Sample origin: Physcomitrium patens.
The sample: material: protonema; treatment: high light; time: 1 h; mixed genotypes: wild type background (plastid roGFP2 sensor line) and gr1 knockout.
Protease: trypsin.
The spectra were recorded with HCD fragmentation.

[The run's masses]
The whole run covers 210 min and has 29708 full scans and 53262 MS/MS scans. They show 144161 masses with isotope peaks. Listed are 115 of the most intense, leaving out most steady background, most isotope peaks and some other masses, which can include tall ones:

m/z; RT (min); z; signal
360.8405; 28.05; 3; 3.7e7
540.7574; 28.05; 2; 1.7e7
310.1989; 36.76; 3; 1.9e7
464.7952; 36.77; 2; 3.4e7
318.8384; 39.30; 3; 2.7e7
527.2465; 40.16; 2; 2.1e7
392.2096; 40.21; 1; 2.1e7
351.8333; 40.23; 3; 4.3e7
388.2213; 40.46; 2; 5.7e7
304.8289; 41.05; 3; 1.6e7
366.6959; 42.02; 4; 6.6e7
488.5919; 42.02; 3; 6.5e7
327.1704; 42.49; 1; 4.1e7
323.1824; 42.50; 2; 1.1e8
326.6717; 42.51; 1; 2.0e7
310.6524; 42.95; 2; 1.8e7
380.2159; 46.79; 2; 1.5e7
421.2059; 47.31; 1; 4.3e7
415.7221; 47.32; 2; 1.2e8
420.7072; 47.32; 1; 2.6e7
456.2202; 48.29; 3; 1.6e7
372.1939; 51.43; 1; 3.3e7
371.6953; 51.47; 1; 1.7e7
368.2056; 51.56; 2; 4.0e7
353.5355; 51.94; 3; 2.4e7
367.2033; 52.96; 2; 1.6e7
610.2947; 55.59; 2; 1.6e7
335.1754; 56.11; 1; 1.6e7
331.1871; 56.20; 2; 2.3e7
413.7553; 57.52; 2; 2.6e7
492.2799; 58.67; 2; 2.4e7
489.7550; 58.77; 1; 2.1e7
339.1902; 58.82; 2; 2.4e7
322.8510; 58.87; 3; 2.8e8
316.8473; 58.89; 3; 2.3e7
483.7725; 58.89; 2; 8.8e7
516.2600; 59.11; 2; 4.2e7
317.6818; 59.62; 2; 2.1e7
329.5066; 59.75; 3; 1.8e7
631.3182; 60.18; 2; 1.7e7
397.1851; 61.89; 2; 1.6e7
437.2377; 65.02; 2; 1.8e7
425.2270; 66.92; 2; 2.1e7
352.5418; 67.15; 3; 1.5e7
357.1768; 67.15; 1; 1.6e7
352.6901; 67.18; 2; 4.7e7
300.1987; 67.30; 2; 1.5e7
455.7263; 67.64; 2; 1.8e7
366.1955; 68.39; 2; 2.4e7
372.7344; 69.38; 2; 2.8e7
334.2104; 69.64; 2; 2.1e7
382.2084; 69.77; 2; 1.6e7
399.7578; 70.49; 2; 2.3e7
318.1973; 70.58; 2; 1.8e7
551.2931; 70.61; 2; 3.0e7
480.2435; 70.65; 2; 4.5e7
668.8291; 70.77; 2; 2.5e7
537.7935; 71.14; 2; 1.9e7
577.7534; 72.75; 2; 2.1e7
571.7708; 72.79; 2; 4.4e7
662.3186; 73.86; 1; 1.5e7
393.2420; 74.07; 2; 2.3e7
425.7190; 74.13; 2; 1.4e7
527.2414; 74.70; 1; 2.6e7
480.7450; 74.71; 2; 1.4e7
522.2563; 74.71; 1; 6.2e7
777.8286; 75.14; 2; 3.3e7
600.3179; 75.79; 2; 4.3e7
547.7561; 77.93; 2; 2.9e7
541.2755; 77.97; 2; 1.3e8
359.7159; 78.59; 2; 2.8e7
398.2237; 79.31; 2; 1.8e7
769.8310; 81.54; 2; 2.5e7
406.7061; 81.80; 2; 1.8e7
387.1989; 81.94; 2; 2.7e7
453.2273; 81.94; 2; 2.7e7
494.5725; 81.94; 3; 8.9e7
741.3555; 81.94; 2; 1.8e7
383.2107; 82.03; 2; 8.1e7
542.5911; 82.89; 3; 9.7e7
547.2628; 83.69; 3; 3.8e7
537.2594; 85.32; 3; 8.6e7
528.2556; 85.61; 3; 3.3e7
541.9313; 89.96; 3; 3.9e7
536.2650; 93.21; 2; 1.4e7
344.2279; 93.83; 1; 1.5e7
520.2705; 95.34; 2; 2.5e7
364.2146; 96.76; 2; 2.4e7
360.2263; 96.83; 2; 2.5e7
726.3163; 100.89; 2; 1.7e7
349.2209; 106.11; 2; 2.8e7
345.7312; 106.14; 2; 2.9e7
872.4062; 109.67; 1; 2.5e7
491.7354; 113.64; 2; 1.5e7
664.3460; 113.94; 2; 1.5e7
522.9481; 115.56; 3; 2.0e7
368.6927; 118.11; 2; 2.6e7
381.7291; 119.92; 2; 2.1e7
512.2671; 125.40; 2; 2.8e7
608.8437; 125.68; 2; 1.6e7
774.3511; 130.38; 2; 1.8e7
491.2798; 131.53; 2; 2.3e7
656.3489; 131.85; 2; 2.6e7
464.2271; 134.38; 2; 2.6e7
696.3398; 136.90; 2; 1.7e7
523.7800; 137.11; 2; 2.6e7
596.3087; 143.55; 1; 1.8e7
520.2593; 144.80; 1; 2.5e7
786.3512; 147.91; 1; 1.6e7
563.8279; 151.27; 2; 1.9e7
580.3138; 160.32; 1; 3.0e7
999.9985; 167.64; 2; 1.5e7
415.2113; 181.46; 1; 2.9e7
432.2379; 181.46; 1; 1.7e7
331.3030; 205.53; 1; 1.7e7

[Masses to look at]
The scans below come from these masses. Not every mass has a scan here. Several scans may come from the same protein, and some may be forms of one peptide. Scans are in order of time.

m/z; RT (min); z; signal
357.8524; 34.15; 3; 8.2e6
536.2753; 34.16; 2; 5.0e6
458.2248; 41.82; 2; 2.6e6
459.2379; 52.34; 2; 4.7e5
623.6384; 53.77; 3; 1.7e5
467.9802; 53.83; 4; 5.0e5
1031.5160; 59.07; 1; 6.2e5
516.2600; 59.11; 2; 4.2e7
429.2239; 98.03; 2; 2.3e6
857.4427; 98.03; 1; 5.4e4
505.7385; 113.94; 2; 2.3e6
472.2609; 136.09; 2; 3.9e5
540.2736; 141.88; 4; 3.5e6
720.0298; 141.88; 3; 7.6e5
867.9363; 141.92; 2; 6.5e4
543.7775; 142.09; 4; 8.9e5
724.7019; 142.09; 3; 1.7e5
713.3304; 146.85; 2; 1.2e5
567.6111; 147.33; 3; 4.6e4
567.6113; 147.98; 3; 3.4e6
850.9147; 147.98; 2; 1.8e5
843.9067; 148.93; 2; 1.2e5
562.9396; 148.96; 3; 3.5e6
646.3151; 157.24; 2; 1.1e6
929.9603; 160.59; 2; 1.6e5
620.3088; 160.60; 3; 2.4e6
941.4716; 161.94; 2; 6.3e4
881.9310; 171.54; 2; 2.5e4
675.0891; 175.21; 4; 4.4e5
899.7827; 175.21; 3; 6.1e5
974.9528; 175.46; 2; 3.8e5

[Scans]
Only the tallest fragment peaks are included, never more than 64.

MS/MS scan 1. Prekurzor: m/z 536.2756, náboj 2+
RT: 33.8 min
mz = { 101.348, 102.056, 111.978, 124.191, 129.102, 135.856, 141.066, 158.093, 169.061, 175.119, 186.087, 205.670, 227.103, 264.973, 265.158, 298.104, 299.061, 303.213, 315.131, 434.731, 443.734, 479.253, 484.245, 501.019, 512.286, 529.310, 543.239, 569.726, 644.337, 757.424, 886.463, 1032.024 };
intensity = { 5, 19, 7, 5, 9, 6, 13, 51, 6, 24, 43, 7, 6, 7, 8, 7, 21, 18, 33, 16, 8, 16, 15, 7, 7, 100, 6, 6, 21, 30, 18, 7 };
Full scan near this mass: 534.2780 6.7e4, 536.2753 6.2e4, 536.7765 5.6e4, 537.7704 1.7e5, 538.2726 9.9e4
Peak identities: 175.119 y1, 303.213 y2, 529.310 y4, 265.158 y4^2, 644.337 y5, 757.424 y6, 886.463 y7, 443.734 y7^2, 479.253 y8^2, 186.087 b2, 315.131 b3, 543.239 b5, 512.286 y4-NH3, 434.731 y7-H2O^2, 169.061 b2-NH3, 298.104 b3-NH3, 158.093 a2, 227.103 int. PE, 102.056 E immonium
Proposed sequence: NAELDPEKR
Confidence: 99%

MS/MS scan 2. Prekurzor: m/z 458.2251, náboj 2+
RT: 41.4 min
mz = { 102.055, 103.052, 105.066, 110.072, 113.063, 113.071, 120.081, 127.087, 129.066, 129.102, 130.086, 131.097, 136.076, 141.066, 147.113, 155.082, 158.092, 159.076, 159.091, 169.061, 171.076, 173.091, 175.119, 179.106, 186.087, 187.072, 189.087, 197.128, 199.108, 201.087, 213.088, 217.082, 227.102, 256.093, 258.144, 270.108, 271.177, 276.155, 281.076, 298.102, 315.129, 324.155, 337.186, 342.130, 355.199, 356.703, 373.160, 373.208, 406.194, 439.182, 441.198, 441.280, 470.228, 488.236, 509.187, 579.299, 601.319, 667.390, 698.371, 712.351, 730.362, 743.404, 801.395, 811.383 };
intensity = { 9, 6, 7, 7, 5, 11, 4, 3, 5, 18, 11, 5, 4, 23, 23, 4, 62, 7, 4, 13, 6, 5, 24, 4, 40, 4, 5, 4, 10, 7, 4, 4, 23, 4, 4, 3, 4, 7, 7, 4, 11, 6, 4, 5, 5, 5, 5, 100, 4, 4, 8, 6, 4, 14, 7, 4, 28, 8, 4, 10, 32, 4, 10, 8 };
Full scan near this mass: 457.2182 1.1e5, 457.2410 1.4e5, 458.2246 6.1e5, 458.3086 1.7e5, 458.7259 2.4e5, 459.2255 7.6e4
Compared with scan 1, the neutral mass is about 156.10 Da lighter. Shared peaks include scan 1's b2 and b3. Moved by the same mass: that scan's y2 to 147.113 (y1 here), y4 to 373.208 (y3 here), y5 to 488.236 (y4 here), y6 to 601.319 (y5 here), y7 to 730.362 (y6 here).
Peak identities: 147.113 y1, 276.155 y2, 373.208 y3, 488.236 y4, 601.319 y5, 730.362 y6, 801.395 y7, 186.087 b2, 315.129 b3, 129.102 y1-H2O, 130.086 y1-NH3, 258.144 y2-H2O, 355.199 y3-H2O, 470.228 y4-H2O, 712.351 y6-H2O, 169.061 b2-NH3, 298.102 b3-NH3, 158.092 a2, 173.091 int. AE-CO, 199.108 int. PE-CO, 201.087 int. AE, 213.088 int. DP, 227.102 int. PE, 342.130 int. DPE, 102.055 E immonium
Proposed sequence: NAELDPEK
Confidence: 99%

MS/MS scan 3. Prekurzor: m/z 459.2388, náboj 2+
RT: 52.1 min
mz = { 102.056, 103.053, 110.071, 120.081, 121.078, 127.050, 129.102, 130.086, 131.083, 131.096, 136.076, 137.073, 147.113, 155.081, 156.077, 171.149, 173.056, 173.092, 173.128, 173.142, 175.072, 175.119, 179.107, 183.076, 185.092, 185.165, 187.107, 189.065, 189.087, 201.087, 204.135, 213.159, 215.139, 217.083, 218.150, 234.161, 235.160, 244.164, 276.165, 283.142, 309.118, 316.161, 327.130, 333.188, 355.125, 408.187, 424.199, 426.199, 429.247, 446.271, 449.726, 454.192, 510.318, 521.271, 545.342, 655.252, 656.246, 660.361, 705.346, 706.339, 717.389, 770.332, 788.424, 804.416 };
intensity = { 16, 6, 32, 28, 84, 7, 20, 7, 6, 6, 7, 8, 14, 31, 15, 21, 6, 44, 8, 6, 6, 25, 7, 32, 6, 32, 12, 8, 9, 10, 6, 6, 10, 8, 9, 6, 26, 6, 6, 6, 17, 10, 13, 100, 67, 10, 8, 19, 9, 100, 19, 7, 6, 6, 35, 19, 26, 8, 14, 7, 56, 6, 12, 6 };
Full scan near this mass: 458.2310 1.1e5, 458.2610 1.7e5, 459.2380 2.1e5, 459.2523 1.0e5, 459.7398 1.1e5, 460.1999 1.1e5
Peak identities: 175.119 y1, 276.165 y2, 333.188 y3, 446.271 y4, 545.342 y5, 660.361 y6, 717.389 y7, 788.424 y8, 201.087 b2, 316.161 y3-NH3, 429.247 y4-NH3, 183.076 b2-H2O, 355.125 b4-H2O, 454.192 b5-H2O, 102.056 a1, 173.092 a2, 173.056 int. GD, 185.165 int. VI-CO, 213.159 int. VI
Proposed sequence: EAGDVIGTR
Confidence: 99%

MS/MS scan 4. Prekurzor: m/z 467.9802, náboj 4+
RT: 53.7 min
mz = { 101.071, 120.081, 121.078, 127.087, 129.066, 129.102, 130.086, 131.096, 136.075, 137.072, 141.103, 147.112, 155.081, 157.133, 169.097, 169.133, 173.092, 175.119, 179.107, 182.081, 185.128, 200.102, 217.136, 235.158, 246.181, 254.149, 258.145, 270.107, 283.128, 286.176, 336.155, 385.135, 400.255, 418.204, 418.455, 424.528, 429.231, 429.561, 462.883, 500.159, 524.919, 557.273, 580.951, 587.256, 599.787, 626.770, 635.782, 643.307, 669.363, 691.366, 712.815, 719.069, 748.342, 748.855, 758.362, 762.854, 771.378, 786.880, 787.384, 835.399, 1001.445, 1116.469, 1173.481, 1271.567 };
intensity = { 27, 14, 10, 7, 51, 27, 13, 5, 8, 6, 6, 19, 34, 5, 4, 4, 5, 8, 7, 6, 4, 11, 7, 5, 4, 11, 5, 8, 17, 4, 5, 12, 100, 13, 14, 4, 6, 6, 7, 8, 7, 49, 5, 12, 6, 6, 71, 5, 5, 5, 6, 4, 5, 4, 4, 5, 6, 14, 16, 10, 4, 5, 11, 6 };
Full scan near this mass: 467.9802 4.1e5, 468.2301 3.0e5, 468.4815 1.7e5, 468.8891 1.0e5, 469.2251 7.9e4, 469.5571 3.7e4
Peak identities: 147.112 y1, 246.181 y2, 400.255 y4, 258.145 y5^2, 429.231 y11^3, 758.362 y13^2, 786.880 y14^2, 524.919 y14^3, 835.399 y15^2, 557.273 y15^3, 418.204 y15^4, 580.951 y16^3, 129.066 b2, 200.102 b3, 129.102 y1-H2O, 130.086 y1-NH3, 286.176 y3-NH3, 101.071 a2, 127.087 int. PG-CO, 141.103 int. AP-CO, 155.081 int. PG, 169.097 int. AP, 254.149 int. PGV, 270.107 int. PGD, 385.135 int. PGDD, 500.159 int. PGDDD, 418.455 y15^4 isotope, 429.561 y11^3 isotope, 787.384 y14^2 isotope
Proposed sequence: AGAPGDDDKEIERDPGVK
Confidence: 99%

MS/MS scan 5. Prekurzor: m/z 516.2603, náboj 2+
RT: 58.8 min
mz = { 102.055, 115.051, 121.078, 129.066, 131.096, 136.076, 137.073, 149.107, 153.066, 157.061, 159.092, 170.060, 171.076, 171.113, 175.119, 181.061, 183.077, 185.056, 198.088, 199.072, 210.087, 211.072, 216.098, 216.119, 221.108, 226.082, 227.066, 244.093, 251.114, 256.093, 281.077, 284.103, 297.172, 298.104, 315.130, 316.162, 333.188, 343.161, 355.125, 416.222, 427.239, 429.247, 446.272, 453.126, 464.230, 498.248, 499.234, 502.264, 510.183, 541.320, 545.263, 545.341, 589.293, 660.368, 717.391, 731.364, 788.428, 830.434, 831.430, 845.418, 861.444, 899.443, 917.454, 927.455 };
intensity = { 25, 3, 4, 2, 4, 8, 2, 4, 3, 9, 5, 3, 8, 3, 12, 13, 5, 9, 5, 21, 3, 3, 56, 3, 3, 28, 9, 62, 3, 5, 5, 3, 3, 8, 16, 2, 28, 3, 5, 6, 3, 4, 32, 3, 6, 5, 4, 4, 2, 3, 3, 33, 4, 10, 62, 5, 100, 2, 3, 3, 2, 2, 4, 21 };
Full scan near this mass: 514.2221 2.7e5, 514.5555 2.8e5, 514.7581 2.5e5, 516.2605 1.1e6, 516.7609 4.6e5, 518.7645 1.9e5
Against scan 3, this peptide measures about 114.04 Da heavier. Shared peaks include that scan's y1, y3, y4, y5, y6, y7 and y8. Moved by the same mass: that scan's b2 to 315.130 (b3 here).
Peak identities: 175.119 y1, 333.188 y3, 446.272 y4, 545.341 y5, 660.368 y6, 717.391 y7, 788.428 y8, 244.093 b2, 315.130 b3, 316.162 y3-NH3, 429.247 y4-NH3, 226.082 b2-H2O, 227.066 b2-NH3, 298.104 b3-NH3, 355.125 b4-NH3, 216.098 a2, 129.066 int. AG, 171.113 int. IG, 343.161 int. AGDV, 102.055 E immonium
Proposed sequence: NEAGDVIGTR
Confidence: 99%

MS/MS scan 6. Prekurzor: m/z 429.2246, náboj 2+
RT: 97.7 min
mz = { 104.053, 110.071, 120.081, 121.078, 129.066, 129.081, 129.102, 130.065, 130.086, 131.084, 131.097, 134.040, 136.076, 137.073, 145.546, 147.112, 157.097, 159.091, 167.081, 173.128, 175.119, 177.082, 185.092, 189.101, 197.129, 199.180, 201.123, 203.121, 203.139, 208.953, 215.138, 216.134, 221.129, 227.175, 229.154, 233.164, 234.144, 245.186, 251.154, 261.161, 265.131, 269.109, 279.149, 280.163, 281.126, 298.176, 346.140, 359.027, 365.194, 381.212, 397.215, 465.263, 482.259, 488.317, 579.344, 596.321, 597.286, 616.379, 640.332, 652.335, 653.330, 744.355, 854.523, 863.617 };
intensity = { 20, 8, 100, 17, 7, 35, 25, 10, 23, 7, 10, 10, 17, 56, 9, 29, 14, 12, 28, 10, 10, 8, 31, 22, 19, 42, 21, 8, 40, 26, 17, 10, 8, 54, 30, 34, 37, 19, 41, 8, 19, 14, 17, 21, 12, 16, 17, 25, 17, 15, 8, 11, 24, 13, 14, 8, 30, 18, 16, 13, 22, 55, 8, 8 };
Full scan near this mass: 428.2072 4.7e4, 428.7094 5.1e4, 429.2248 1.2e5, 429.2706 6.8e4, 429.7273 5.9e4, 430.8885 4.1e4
Peak identities: 147.112 y1, 234.144 y2, 381.212 y3, 482.259 y4, 597.286 y5, 744.355 y6, 261.161 b2, 129.102 y1-H2O, 130.086 y1-NH3, 216.134 y2-H2O, 233.164 a2, 120.081 F immonium
Proposed sequence: IFDTFSK
Confidence: 99%

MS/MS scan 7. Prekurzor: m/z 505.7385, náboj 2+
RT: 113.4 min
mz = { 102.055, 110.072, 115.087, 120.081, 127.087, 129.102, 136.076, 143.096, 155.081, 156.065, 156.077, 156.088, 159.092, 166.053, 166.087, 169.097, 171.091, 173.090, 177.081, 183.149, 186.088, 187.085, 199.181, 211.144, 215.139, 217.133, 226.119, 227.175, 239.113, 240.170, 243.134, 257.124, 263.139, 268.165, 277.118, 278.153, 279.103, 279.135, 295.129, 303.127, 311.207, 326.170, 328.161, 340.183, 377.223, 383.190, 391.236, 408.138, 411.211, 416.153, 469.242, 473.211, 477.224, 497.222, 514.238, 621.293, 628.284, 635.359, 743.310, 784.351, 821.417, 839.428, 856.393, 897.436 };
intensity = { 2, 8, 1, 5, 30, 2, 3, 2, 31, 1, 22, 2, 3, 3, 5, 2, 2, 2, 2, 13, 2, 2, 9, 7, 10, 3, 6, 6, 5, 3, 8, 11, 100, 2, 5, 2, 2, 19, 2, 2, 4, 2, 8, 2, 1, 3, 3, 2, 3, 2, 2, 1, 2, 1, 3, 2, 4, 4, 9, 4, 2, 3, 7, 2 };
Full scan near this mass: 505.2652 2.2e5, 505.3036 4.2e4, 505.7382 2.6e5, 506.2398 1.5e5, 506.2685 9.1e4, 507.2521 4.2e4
Peak identities: 156.077 y1, 257.124 y2, 328.161 y3, 514.238 y4, 628.284 y5, 743.310 y6, 856.393 y7, 477.224 y8^2, 155.081 b2, 268.165 b3, 383.190 b4, 239.113 y2-H2O, 127.087 a2, 240.170 a3, 497.222 prec-NH3^2, 326.170 int. PLD, 416.153 int. DNW, 473.211 int. NWAT, 110.072 H immonium, 159.092 W immonium
Proposed sequence: GPLDNWATH
Confidence: 99%

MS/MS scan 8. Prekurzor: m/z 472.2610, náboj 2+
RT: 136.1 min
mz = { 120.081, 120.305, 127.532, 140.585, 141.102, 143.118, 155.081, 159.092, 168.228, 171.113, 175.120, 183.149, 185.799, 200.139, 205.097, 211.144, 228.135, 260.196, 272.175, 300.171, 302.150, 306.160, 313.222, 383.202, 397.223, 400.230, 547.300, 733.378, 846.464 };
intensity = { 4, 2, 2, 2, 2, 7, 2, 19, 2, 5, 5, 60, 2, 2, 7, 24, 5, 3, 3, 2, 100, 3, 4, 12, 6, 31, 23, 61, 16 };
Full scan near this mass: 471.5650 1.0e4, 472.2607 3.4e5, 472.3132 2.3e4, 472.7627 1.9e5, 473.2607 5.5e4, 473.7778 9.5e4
Peak identities: 175.120 y1, 400.230 y4, 547.300 y5, 733.378 y6, 846.464 y7, 211.144 b2, 397.223 b3, 383.202 y4-NH3, 183.149 a2, 155.081 int. PG, 272.175 int. LW-CO, 300.171 int. LW, 302.150 int. FPG, 120.081 F immonium, 159.092 W immonium
Proposed sequence: PLWFPGAR
Confidence: 99%

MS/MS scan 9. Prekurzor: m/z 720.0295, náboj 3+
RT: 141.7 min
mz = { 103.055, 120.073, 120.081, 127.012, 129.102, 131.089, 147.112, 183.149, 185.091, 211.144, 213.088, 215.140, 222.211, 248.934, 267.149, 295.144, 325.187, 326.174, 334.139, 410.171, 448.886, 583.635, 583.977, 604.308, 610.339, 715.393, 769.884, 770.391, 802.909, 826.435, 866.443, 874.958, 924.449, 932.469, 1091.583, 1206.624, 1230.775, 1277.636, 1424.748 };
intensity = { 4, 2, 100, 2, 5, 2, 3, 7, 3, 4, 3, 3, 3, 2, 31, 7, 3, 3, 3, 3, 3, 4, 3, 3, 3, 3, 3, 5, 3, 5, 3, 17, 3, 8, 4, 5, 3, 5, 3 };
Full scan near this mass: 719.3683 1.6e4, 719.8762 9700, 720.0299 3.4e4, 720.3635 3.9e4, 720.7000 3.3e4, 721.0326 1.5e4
Peak identities: 147.112 y1, 1091.583 y9, 1206.624 y10, 1277.636 y11, 1424.748 y12, 769.884 y13^2, 826.435 y14^2, 874.958 y15^2, 932.469 y16^2, 295.144 b2, 410.171 b3, 129.102 y1-H2O, 866.443 y15-NH3^2, 267.149 a2, 183.149 int. PL-CO, 185.091 int. DP-CO, 211.144 int. PL, 213.088 int. DP, 215.140 int. TL, 325.187 int. PLN, 334.139 int. FAD, 120.081 F immonium, 770.391 y13^2 isotope
Proposed sequence: FFDPLNFADTEDKKETLK
Confidence: 99%

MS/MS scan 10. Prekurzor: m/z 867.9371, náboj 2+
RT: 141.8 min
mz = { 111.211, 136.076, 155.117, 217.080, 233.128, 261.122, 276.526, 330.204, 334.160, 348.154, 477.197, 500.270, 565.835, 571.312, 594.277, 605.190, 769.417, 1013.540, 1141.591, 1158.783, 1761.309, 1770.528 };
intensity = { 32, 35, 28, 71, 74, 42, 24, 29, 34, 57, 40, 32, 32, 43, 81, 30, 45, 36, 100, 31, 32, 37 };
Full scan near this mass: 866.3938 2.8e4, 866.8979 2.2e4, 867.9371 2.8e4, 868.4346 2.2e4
Peak identities: 334.160 y3, 594.277 y5, 500.270 b4, 571.312 b5, 769.417 b7, 1013.540 b9, 1141.591 b10, 217.080 int. SE, 233.128 int. PY-CO, 261.122 int. PY, 348.154 int. PYS, 477.197 int. PYSE, 136.076 Y immonium
Proposed sequence: KEEIAPTPFQPYSEV
Confidence: 90%

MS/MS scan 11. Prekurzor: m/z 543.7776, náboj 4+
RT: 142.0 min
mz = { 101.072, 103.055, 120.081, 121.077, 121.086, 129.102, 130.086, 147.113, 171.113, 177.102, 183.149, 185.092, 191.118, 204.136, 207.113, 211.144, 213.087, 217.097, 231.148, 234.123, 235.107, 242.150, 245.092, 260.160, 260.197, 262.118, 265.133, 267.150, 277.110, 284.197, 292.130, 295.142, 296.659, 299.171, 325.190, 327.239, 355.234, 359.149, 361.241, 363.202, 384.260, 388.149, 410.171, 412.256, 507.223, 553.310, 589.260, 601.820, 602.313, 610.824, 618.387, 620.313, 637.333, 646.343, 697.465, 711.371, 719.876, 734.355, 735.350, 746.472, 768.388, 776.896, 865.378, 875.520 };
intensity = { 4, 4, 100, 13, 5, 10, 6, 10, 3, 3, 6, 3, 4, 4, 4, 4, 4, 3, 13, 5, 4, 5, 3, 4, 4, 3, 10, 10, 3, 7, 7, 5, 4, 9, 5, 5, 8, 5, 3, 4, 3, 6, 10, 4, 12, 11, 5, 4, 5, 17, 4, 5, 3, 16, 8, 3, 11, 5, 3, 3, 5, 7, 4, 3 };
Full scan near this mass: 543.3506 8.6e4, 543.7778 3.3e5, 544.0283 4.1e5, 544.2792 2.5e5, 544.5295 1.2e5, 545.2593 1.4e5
Peak identities: 147.113 y1, 260.197 y2, 361.241 y3, 618.387 y5, 746.472 y6, 875.520 y7, 553.310 y9^2, 610.824 y10^2, 646.343 y11^2, 719.876 y12^2, 776.896 y13^2, 295.142 b2, 410.171 b3, 507.223 b4, 620.313 b5, 734.355 b6, 129.102 y1-H2O, 130.086 y1-NH3, 601.820 y10-H2O^2, 602.313 y10-NH3^2, 637.333 y11-H2O^2, 711.371 y12-NH3^2, 768.388 y13-NH3^2, 267.150 a2, 183.149 int. PL-CO, 185.092 int. DP-CO, 211.144 int. PL, 213.087 int. DP, 234.123 int. NF-CO, 262.118 int. NF, 325.190 int. PLN, 120.081 F immonium, 121.086 F immonium isotope
Proposed sequence: FFDPLNFADTEEKKETLK
Confidence: 99%

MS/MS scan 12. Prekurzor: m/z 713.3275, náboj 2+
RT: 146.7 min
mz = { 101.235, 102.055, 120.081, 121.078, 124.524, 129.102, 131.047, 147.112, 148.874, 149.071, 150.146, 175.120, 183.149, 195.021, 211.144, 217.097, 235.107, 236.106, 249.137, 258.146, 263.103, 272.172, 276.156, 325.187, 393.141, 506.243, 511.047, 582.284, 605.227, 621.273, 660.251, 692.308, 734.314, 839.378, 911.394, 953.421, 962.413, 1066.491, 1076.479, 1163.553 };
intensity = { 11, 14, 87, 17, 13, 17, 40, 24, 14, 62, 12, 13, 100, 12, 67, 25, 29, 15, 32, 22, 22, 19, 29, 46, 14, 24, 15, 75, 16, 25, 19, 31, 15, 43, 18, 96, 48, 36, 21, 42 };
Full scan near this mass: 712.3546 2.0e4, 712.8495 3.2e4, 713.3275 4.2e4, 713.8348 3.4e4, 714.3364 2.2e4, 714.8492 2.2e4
Peak identities: 147.112 y1, 276.156 y2, 506.243 y4, 621.273 y5, 692.308 y6, 839.378 y7, 953.421 y8, 1163.553 y10, 582.284 y10^2, 263.103 b2, 129.102 y1-H2O, 258.146 y2-H2O, 235.107 a2, 183.149 int. PL-CO, 211.144 int. PL, 325.187 int. PLN, 102.055 E immonium, 120.081 F immonium
Proposed sequence: FDPLNFADTEEK
Confidence: 99%

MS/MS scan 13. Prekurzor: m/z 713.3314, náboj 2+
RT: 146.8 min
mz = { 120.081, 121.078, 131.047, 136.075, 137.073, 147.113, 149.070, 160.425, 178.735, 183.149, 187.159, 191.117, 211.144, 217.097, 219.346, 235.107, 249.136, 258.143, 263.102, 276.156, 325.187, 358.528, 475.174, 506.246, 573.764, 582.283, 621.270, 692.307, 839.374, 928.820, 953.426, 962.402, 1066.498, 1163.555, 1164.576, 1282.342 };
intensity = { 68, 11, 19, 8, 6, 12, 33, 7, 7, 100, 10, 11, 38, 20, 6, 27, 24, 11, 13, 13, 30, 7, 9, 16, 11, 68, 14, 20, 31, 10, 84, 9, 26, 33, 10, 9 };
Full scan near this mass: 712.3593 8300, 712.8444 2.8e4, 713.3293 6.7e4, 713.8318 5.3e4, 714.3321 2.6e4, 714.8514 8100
The same precursor as scan 12 and at about the same time. The peaks in common include that scan's y2, y4, y5, y6, y7, y8, y10 and y10^2.
Peak identities: 147.113 y1, 276.156 y2, 506.246 y4, 621.270 y5, 692.307 y6, 839.374 y7, 953.426 y8, 1066.498 y9, 1163.555 y10, 582.283 y10^2, 263.102 b2, 258.143 y2-H2O, 573.764 y10-NH3^2, 235.107 a2, 183.149 int. PL-CO, 211.144 int. PL, 325.187 int. PLN, 120.081 F immonium
Proposed sequence: FDPLNFADTEEK
Confidence: 99%

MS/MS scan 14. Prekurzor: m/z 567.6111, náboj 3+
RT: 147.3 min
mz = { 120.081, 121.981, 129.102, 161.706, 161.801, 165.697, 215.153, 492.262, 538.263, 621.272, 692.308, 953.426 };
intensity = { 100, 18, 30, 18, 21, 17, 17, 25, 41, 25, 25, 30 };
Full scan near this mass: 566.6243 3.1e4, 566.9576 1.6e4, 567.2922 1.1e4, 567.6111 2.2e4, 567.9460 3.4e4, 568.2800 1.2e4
Relative to scan 13, this peptide measures about 275.16 Da heavier. Shared peaks include that scan's y5, y6 and y8. Moved by the same mass: scan 13's b2 to 538.263 (b4 here).
Peak identities: 621.272 y5, 692.308 y6, 953.426 y8, 538.263 b4, 129.102 y1-H2O, 120.081 F immonium
Proposed sequence: KFFDPLNFADTEEK
Confidence: 90%

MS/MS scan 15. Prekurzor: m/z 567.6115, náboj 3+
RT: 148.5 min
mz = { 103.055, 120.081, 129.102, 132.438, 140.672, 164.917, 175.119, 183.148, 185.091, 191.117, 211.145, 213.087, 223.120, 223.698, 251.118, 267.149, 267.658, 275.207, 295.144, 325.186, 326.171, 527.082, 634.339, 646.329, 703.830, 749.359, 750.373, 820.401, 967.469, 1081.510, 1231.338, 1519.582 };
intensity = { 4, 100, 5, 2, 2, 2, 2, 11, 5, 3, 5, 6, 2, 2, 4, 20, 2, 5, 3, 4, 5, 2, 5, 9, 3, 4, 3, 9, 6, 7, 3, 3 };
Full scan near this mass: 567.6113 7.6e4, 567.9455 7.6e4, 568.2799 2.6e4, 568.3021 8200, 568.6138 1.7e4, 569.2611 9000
Peak identities: 275.207 y2, 267.149 y4^2, 634.339 y5, 749.359 y6, 820.401 y7, 967.469 y8, 1081.510 y9, 646.329 y11^2, 295.144 b2, 129.102 y1-H2O, 183.148 int. PL-CO, 185.091 int. DP-CO, 211.145 int. PL, 213.087 int. DP, 325.186 int. PLN, 326.171 int. DPL, 120.081 F immonium
Proposed sequence: FFDPLNFADTEEKK
Confidence: 99%

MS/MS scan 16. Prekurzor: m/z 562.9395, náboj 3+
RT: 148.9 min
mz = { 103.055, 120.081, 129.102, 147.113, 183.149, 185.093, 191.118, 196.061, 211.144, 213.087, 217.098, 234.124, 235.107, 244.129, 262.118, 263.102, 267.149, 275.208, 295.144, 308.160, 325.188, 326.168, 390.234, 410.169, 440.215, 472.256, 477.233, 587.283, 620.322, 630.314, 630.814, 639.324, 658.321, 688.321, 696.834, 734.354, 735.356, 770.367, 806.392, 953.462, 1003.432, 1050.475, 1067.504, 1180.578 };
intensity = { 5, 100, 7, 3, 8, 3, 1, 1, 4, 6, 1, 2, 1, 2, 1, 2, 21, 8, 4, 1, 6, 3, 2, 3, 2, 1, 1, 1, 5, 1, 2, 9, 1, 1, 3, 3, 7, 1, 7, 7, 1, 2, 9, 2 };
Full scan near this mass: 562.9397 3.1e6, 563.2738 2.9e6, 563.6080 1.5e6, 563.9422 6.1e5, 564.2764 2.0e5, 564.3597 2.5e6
Against scan 9, this peptide measures about 471.27 Da lighter. The peaks in common include that scan's b2, b3 and y1. Shifted by that mass, divided by the ion's charge: that scan's y9 to 620.322 (y5 here), y10 to 735.356 (y6 here), y12 to 953.462 (y8 here), y15^2 to 639.324 (y11^2 here), y16^2 to 696.834 (y12^2 here).
Peak identities: 147.113 y1, 275.208 y2, 390.234 y3, 620.322 y5, 735.356 y6, 806.392 y7, 953.462 y8, 477.233 y8^2, 1180.578 y10, 639.324 y11^2, 696.834 y12^2, 770.367 y13^2, 295.144 b2, 410.169 b3, 734.354 b6, 1067.504 b9, 129.102 y1-H2O, 630.314 y11-H2O^2, 630.814 y11-NH3^2, 688.321 y12-NH3^2, 1050.475 b9-NH3, 267.149 a2, 183.149 int. PL-CO, 185.093 int. DP-CO, 211.144 int. PL, 213.087 int. DP, 234.124 int. NF-CO, 235.107 int. FD-CO, 244.129 int. DK, 262.118 int. NF, 263.102 int. FD, 325.188 int. PLN, 440.215 int. DPLN, 472.256 int. PLNF, 658.321 int. PLNFAD, 120.081 F immonium
Proposed sequence: FFDPLNFADTEDKK
Confidence: 99%

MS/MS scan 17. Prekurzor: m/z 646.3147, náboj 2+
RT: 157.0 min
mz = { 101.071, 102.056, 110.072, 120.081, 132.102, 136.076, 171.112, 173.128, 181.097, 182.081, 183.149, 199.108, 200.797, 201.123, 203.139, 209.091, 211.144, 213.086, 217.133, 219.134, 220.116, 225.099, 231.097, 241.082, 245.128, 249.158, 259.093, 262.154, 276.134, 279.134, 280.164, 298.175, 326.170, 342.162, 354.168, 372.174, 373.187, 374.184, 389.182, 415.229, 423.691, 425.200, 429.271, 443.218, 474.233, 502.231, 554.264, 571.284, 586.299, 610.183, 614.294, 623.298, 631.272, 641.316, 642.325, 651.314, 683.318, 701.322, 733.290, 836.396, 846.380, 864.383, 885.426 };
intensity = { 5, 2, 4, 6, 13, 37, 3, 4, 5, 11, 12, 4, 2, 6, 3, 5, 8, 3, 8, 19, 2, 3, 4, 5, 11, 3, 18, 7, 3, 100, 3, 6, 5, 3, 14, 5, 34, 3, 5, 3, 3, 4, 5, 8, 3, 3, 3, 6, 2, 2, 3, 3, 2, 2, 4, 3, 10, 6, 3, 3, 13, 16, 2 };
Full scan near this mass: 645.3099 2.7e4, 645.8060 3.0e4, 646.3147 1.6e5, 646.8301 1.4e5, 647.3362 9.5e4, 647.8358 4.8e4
Peak identities: 182.081 y1, 279.134 y2, 554.264 y4, 651.314 y5, 259.093 b2, 372.174 b3, 443.218 b4, 641.316 b6, 885.426 b8, 389.182 y3-H2O, 241.082 b2-H2O, 354.168 b3-H2O, 425.200 b4-H2O, 623.298 b6-H2O, 102.056 a1, 231.097 a2, 171.112 int. PT-CO, 181.097 int. PT-H2O, 199.108 int. PT, 217.133 int. PF-CO, 245.128 int. PF, 276.134 int. FQ, 373.187 int. PFQ, 474.233 int. TPFQ, 571.284 int. PTPFQ, 101.071 Q immonium, 120.081 F immonium, 136.076 Y immonium
Proposed sequence: EEIAPTPFQPY
Confidence: 99%

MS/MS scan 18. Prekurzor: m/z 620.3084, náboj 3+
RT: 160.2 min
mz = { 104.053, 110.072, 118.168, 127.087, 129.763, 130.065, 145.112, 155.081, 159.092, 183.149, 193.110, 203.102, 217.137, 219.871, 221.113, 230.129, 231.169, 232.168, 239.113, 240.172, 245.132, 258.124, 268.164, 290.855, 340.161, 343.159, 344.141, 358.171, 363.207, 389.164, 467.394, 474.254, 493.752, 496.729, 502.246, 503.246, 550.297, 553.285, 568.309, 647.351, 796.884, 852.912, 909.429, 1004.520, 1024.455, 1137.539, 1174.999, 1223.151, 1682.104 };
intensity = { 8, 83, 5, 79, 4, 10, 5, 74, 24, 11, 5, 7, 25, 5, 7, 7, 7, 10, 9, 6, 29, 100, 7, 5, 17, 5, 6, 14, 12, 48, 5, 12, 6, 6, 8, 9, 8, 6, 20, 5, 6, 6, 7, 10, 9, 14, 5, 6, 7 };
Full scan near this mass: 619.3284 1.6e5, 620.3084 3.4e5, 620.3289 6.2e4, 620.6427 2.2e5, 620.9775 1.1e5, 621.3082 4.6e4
Relative to scan 7, the neutral mass is about 848.44 Da heavier. Recurring here: that scan's b2 and b3. Moved by the same mass: that scan's y1 to 1004.520 (y9 here).
Peak identities: 221.113 y2, 358.171 y3, 568.309 y5, 1004.520 y9, 852.912 y15^2, 155.081 b2, 268.164 b3, 496.729 b9^2, 553.285 b10^2, 203.102 y2-H2O, 340.161 y3-H2O, 550.297 y5-H2O, 493.752 y9-H2O^2, 127.087 a2, 240.172 a3, 230.129 int. WA-CO, 239.113 int. TH, 258.124 int. WA, 343.159 int. LDN, 110.072 H immonium, 159.092 W immonium
Proposed sequence: GPLDNWATHLADPLHTT
Confidence: 99%

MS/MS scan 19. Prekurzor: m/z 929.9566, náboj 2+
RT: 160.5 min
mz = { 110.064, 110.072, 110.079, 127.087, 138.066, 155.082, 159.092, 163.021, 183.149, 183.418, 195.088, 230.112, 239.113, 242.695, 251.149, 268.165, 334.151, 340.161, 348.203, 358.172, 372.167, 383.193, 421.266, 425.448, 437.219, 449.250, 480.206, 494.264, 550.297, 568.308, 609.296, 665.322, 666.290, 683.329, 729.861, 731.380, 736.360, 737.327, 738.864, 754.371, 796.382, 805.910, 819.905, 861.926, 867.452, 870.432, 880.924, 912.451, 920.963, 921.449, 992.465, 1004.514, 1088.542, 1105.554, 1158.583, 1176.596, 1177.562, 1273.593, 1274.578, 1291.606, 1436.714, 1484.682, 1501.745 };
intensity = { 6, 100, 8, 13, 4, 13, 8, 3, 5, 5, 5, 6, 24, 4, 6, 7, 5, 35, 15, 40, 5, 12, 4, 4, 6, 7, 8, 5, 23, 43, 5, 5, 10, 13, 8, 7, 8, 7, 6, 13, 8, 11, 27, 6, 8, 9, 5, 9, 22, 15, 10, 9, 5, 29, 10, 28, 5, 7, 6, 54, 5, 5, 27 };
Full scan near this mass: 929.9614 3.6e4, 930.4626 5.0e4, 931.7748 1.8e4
The same neutral mass as scan 18, in a different charge state and at about the same time. Shared peaks include that scan's b2, b3, y3, y5 and y9.
Peak identities: 358.172 y3, 568.308 y5, 683.329 y6, 754.371 y7, 867.452 y8, 1004.514 y9, 738.864 y13^2, 796.382 y14^2, 155.082 b2, 268.165 b3, 383.193 b4, 992.465 b9, 1105.554 b10, 1176.596 b11, 1291.606 b12, 1501.745 b14, 819.905 b15^2, 870.432 b16^2, 340.161 y3-H2O, 550.297 y5-H2O, 665.322 y6-H2O, 736.360 y7-H2O, 729.861 y13-H2O^2, 480.206 b5-NH3, 666.290 b6-NH3, 737.327 b7-NH3, 1158.583 b11-H2O, 1273.593 b12-H2O, 1274.578 b12-NH3, 861.926 b16-NH3^2, 127.087 a2, 920.963 prec-H2O^2, 921.449 prec-NH3^2, 239.113 int. TH, 251.149 int. HL, 348.203 int. PLH, 372.167 int. NWA, 449.250 int. PLHT, 110.072 H immonium, 159.092 W immonium
Proposed sequence: GPLDNWATHLADPLHTT
Confidence: 99%

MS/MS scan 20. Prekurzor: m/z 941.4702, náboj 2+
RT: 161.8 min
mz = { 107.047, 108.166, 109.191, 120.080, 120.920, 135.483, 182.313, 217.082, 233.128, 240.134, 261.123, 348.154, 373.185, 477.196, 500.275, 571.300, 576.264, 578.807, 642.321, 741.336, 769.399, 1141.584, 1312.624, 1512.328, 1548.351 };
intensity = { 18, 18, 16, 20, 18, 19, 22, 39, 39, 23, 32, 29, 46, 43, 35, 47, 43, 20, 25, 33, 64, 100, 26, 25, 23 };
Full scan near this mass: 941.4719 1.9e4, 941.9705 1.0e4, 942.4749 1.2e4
Relative to scan 10, this peptide measures about 147.07 Da heavier. Shared peaks include that scan's b5, b7 and b10. Moved by the same mass: that scan's y5 to 741.336 (y6 here).
Peak identities: 741.336 y6, 571.300 b5, 769.399 b7, 1141.584 b10, 240.134 b2-H2O, 348.154 int. PYS, 373.185 int. PFQ, 120.080 F immonium
Proposed sequence: KEEIAPTPFQPYSEVF
Confidence: 90%

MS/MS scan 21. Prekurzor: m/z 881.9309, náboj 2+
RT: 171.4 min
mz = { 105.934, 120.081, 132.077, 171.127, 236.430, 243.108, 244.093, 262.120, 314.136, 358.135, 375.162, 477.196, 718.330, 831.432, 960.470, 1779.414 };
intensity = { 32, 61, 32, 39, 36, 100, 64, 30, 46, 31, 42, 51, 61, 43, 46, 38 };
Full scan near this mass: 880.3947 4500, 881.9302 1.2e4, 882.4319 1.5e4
Peak identities: 375.162 y3, 314.136 b3, 477.196 b4, 718.330 b6, 831.432 b7, 960.470 b8, 243.108 y2-H2O, 244.093 y2-NH3, 358.135 y3-NH3
Proposed sequence: SPEYLQIELDSLNQN
Confidence: 90%

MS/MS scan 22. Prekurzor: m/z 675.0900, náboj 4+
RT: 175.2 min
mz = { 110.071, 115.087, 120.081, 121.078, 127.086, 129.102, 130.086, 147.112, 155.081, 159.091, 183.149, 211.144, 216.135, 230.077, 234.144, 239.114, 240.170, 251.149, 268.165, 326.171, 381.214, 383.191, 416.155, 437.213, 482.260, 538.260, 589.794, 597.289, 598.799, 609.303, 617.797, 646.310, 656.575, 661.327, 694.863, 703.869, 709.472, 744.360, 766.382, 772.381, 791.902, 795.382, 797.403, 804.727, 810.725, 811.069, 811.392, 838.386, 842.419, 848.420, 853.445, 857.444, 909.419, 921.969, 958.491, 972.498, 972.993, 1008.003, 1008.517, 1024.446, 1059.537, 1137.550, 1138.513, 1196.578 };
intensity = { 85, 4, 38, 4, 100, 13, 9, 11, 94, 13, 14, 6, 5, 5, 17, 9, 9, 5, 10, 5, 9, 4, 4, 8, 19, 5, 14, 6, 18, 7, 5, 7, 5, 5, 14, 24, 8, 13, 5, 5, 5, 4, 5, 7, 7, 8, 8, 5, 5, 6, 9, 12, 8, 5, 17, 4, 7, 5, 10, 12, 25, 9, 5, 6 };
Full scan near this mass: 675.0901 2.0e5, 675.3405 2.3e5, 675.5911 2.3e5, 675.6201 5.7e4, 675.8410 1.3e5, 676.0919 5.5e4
Compared with scan 18, this peptide measures about 838.43 Da heavier. The peaks in common include that scan's b2 and b3. Shifted by that mass: that scan's y2 to 1059.537 (y9 here), y3 to 1196.578 (y10 here).
Peak identities: 147.112 y1, 234.144 y2, 381.214 y3, 482.260 y4, 597.289 y5, 744.360 y6, 857.444 y7, 958.491 y8, 1059.537 y9, 1196.578 y10, 598.799 y10^2, 703.869 y12^2, 853.445 y15^2, 921.969 y16^2, 972.498 y17^2, 1008.003 y18^2, 772.381 y20^3, 810.725 y21^3, 848.420 y22^3, 155.081 b2, 268.165 b3, 383.191 b4, 646.310 b12^2, 129.102 y1-H2O, 130.086 y1-NH3, 216.135 y2-H2O, 589.794 y10-H2O^2, 694.863 y12-H2O^2, 838.386 b8-NH3, 811.392 b15-NH3^2, 127.086 a2, 240.170 a3, 183.149 int. PL-CO, 211.144 int. PL, 230.077 int. DN, 239.114 int. TH, 251.149 int. HL, 326.171 int. PLD, 416.155 int. DNW, 437.213 int. HLAD, 110.071 H immonium, 120.081 F immonium, 159.091 W immonium, 972.993 y17^2 isotope
Proposed sequence: GPLDNWATHLADPLHTTIFDTFSK
Confidence: 99%

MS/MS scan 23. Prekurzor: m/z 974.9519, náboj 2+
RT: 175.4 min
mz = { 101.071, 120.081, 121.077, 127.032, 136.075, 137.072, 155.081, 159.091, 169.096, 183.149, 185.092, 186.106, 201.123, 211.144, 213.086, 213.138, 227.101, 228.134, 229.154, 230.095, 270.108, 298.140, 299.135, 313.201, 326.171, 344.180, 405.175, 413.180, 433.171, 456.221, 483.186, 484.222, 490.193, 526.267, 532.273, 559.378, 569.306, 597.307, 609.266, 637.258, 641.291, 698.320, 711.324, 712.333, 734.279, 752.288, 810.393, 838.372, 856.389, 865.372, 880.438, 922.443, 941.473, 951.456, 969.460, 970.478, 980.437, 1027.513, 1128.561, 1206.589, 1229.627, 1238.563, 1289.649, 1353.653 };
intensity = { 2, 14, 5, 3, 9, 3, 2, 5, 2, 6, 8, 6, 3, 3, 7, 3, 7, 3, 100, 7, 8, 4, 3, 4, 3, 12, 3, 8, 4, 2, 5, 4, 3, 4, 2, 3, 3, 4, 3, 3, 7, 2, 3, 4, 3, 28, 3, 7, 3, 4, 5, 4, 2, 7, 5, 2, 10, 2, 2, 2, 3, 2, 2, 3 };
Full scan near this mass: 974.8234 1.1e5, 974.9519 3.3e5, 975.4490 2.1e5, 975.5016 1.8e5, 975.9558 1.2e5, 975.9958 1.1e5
Peak identities: 229.154 y2, 344.180 y3, 711.324 y6, 980.437 y9, 169.096 b2, 298.140 b3, 484.222 b4, 597.307 b5, 712.333 b6, 856.389 b8, 969.460 b9, 1238.563 b12, 211.144 y2-H2O, 326.171 y3-H2O, 865.372 y8-H2O, 838.372 b8-H2O, 951.456 b9-H2O, 456.221 a4, 569.306 a5, 941.473 a9, 155.081 int. PG, 185.092 int. DP-CO, 201.123 int. SL, 213.086 int. DP, 227.101 int. PE, 270.108 int. PGD, 413.180 int. PEW, 433.171 int. PGDY, 483.186 int. DYGF, 490.193 int. PGDYG, 526.267 int. PEWL, 637.258 int. PGDYGF, 641.291 int. PEWLD, 120.081 F immonium, 136.075 Y immonium, 159.091 W immonium
Proposed sequence: APEWLDGSLPGDYGFDPL
Confidence: 99%

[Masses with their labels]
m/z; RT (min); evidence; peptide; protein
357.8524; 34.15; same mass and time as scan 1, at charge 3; NAELDPEKR; Chlorophyll a-b binding protein, chloroplastic (A9U3M1)
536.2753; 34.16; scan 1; NAELDPEKR; Chlorophyll a-b binding protein, chloroplastic (A9U3M1)
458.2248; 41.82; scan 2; NAELDPEK; Chlorophyll a-b binding protein, chloroplastic (A9U3M1)
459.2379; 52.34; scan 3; EAGDVIGTR; Chlorophyll a-b binding protein, chloroplastic (A9U3M1)
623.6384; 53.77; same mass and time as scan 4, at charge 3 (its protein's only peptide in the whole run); AGAPGDDDKEIERDPGVK; Uncharacterized protein (A0A2K1JHR3) (rests on one peptide)
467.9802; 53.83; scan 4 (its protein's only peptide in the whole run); AGAPGDDDKEIERDPGVK; Uncharacterized protein (A0A2K1JHR3) (rests on one peptide)
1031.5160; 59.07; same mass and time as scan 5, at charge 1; NEAGDVIGTR; Chlorophyll a-b binding protein, chloroplastic (A9U3M1)
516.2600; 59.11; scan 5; NEAGDVIGTR; Chlorophyll a-b binding protein, chloroplastic (A9U3M1)
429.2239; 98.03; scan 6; IFDTFSK; Chlorophyll a-b binding protein, chloroplastic (A9U3M1)
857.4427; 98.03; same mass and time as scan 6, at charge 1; IFDTFSK; Chlorophyll a-b binding protein, chloroplastic (A9U3M1)
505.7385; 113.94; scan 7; GPLDNWATH; Chlorophyll a-b binding protein, chloroplastic (A9U3M1)
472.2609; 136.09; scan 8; PLWFPGAR; Chlorophyll a-b binding protein, chloroplastic (A9U3M1)
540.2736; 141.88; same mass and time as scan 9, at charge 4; FFDPLNFADTEDKKETLK; a variant or close relative of Chlorophyll a-b binding protein, chloroplastic (A9U3M1)
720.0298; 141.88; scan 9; FFDPLNFADTEDKKETLK; a variant or close relative of Chlorophyll a-b binding protein, chloroplastic (A9U3M1)
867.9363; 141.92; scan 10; KEEIAPTPFQPYSEV; Chlorophyll a-b binding protein, chloroplastic (A9U3M1)
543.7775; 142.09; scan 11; FFDPLNFADTEEKKETLK; Chlorophyll a-b binding protein, chloroplastic (A9U3M1)
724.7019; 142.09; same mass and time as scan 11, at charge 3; FFDPLNFADTEEKKETLK; Chlorophyll a-b binding protein, chloroplastic (A9U3M1)
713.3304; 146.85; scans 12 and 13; FDPLNFADTEEK; Chlorophyll a-b binding protein, chloroplastic (A9U3M1)
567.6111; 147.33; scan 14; KFFDPLNFADTEEK; Chlorophyll a-b binding protein, chloroplastic (A9U3M1)
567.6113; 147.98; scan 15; FFDPLNFADTEEKK; Chlorophyll a-b binding protein, chloroplastic (A9U3M1)
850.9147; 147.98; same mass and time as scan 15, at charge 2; FFDPLNFADTEEKK; Chlorophyll a-b binding protein, chloroplastic (A9U3M1)
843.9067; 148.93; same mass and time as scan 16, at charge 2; FFDPLNFADTEDKK; a variant or close relative of Chlorophyll a-b binding protein, chloroplastic (A9U3M1)
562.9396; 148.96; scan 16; FFDPLNFADTEDKK; a variant or close relative of Chlorophyll a-b binding protein, chloroplastic (A9U3M1)
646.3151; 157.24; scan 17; EEIAPTPFQPY; Chlorophyll a-b binding protein, chloroplastic (A9U3M1)
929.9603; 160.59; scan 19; GPLDNWATHLADPLHTT; Chlorophyll a-b binding protein, chloroplastic (A9U3M1)
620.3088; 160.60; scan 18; GPLDNWATHLADPLHTT; Chlorophyll a-b binding protein, chloroplastic (A9U3M1)
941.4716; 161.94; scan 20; KEEIAPTPFQPYSEVF; Chlorophyll a-b binding protein, chloroplastic (A9U3M1)
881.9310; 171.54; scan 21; SPEYLQIELDSLNQN; Chlorophyll a-b binding protein, chloroplastic (A9U3M1)
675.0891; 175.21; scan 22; GPLDNWATHLADPLHTTIFDTFSK; Chlorophyll a-b binding protein, chloroplastic (A9U3M1)
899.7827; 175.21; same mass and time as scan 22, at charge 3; GPLDNWATHLADPLHTTIFDTFSK; Chlorophyll a-b binding protein, chloroplastic (A9U3M1)
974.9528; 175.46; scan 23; APEWLDGSLPGDYGFDPL; Chlorophyll a-b binding protein, chloroplastic (A9U3M1)

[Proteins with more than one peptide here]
- Scans 1, 2, 3, 5, 6, 7, 8, 9, 10, 11, 12, 13, 14, 15, 16, 17, 18, 19, 20, 21, 22 and 23: 20 peptides of Chlorophyll a-b binding protein, chloroplastic (LOC112281442, A9U3M1) or of its close relatives.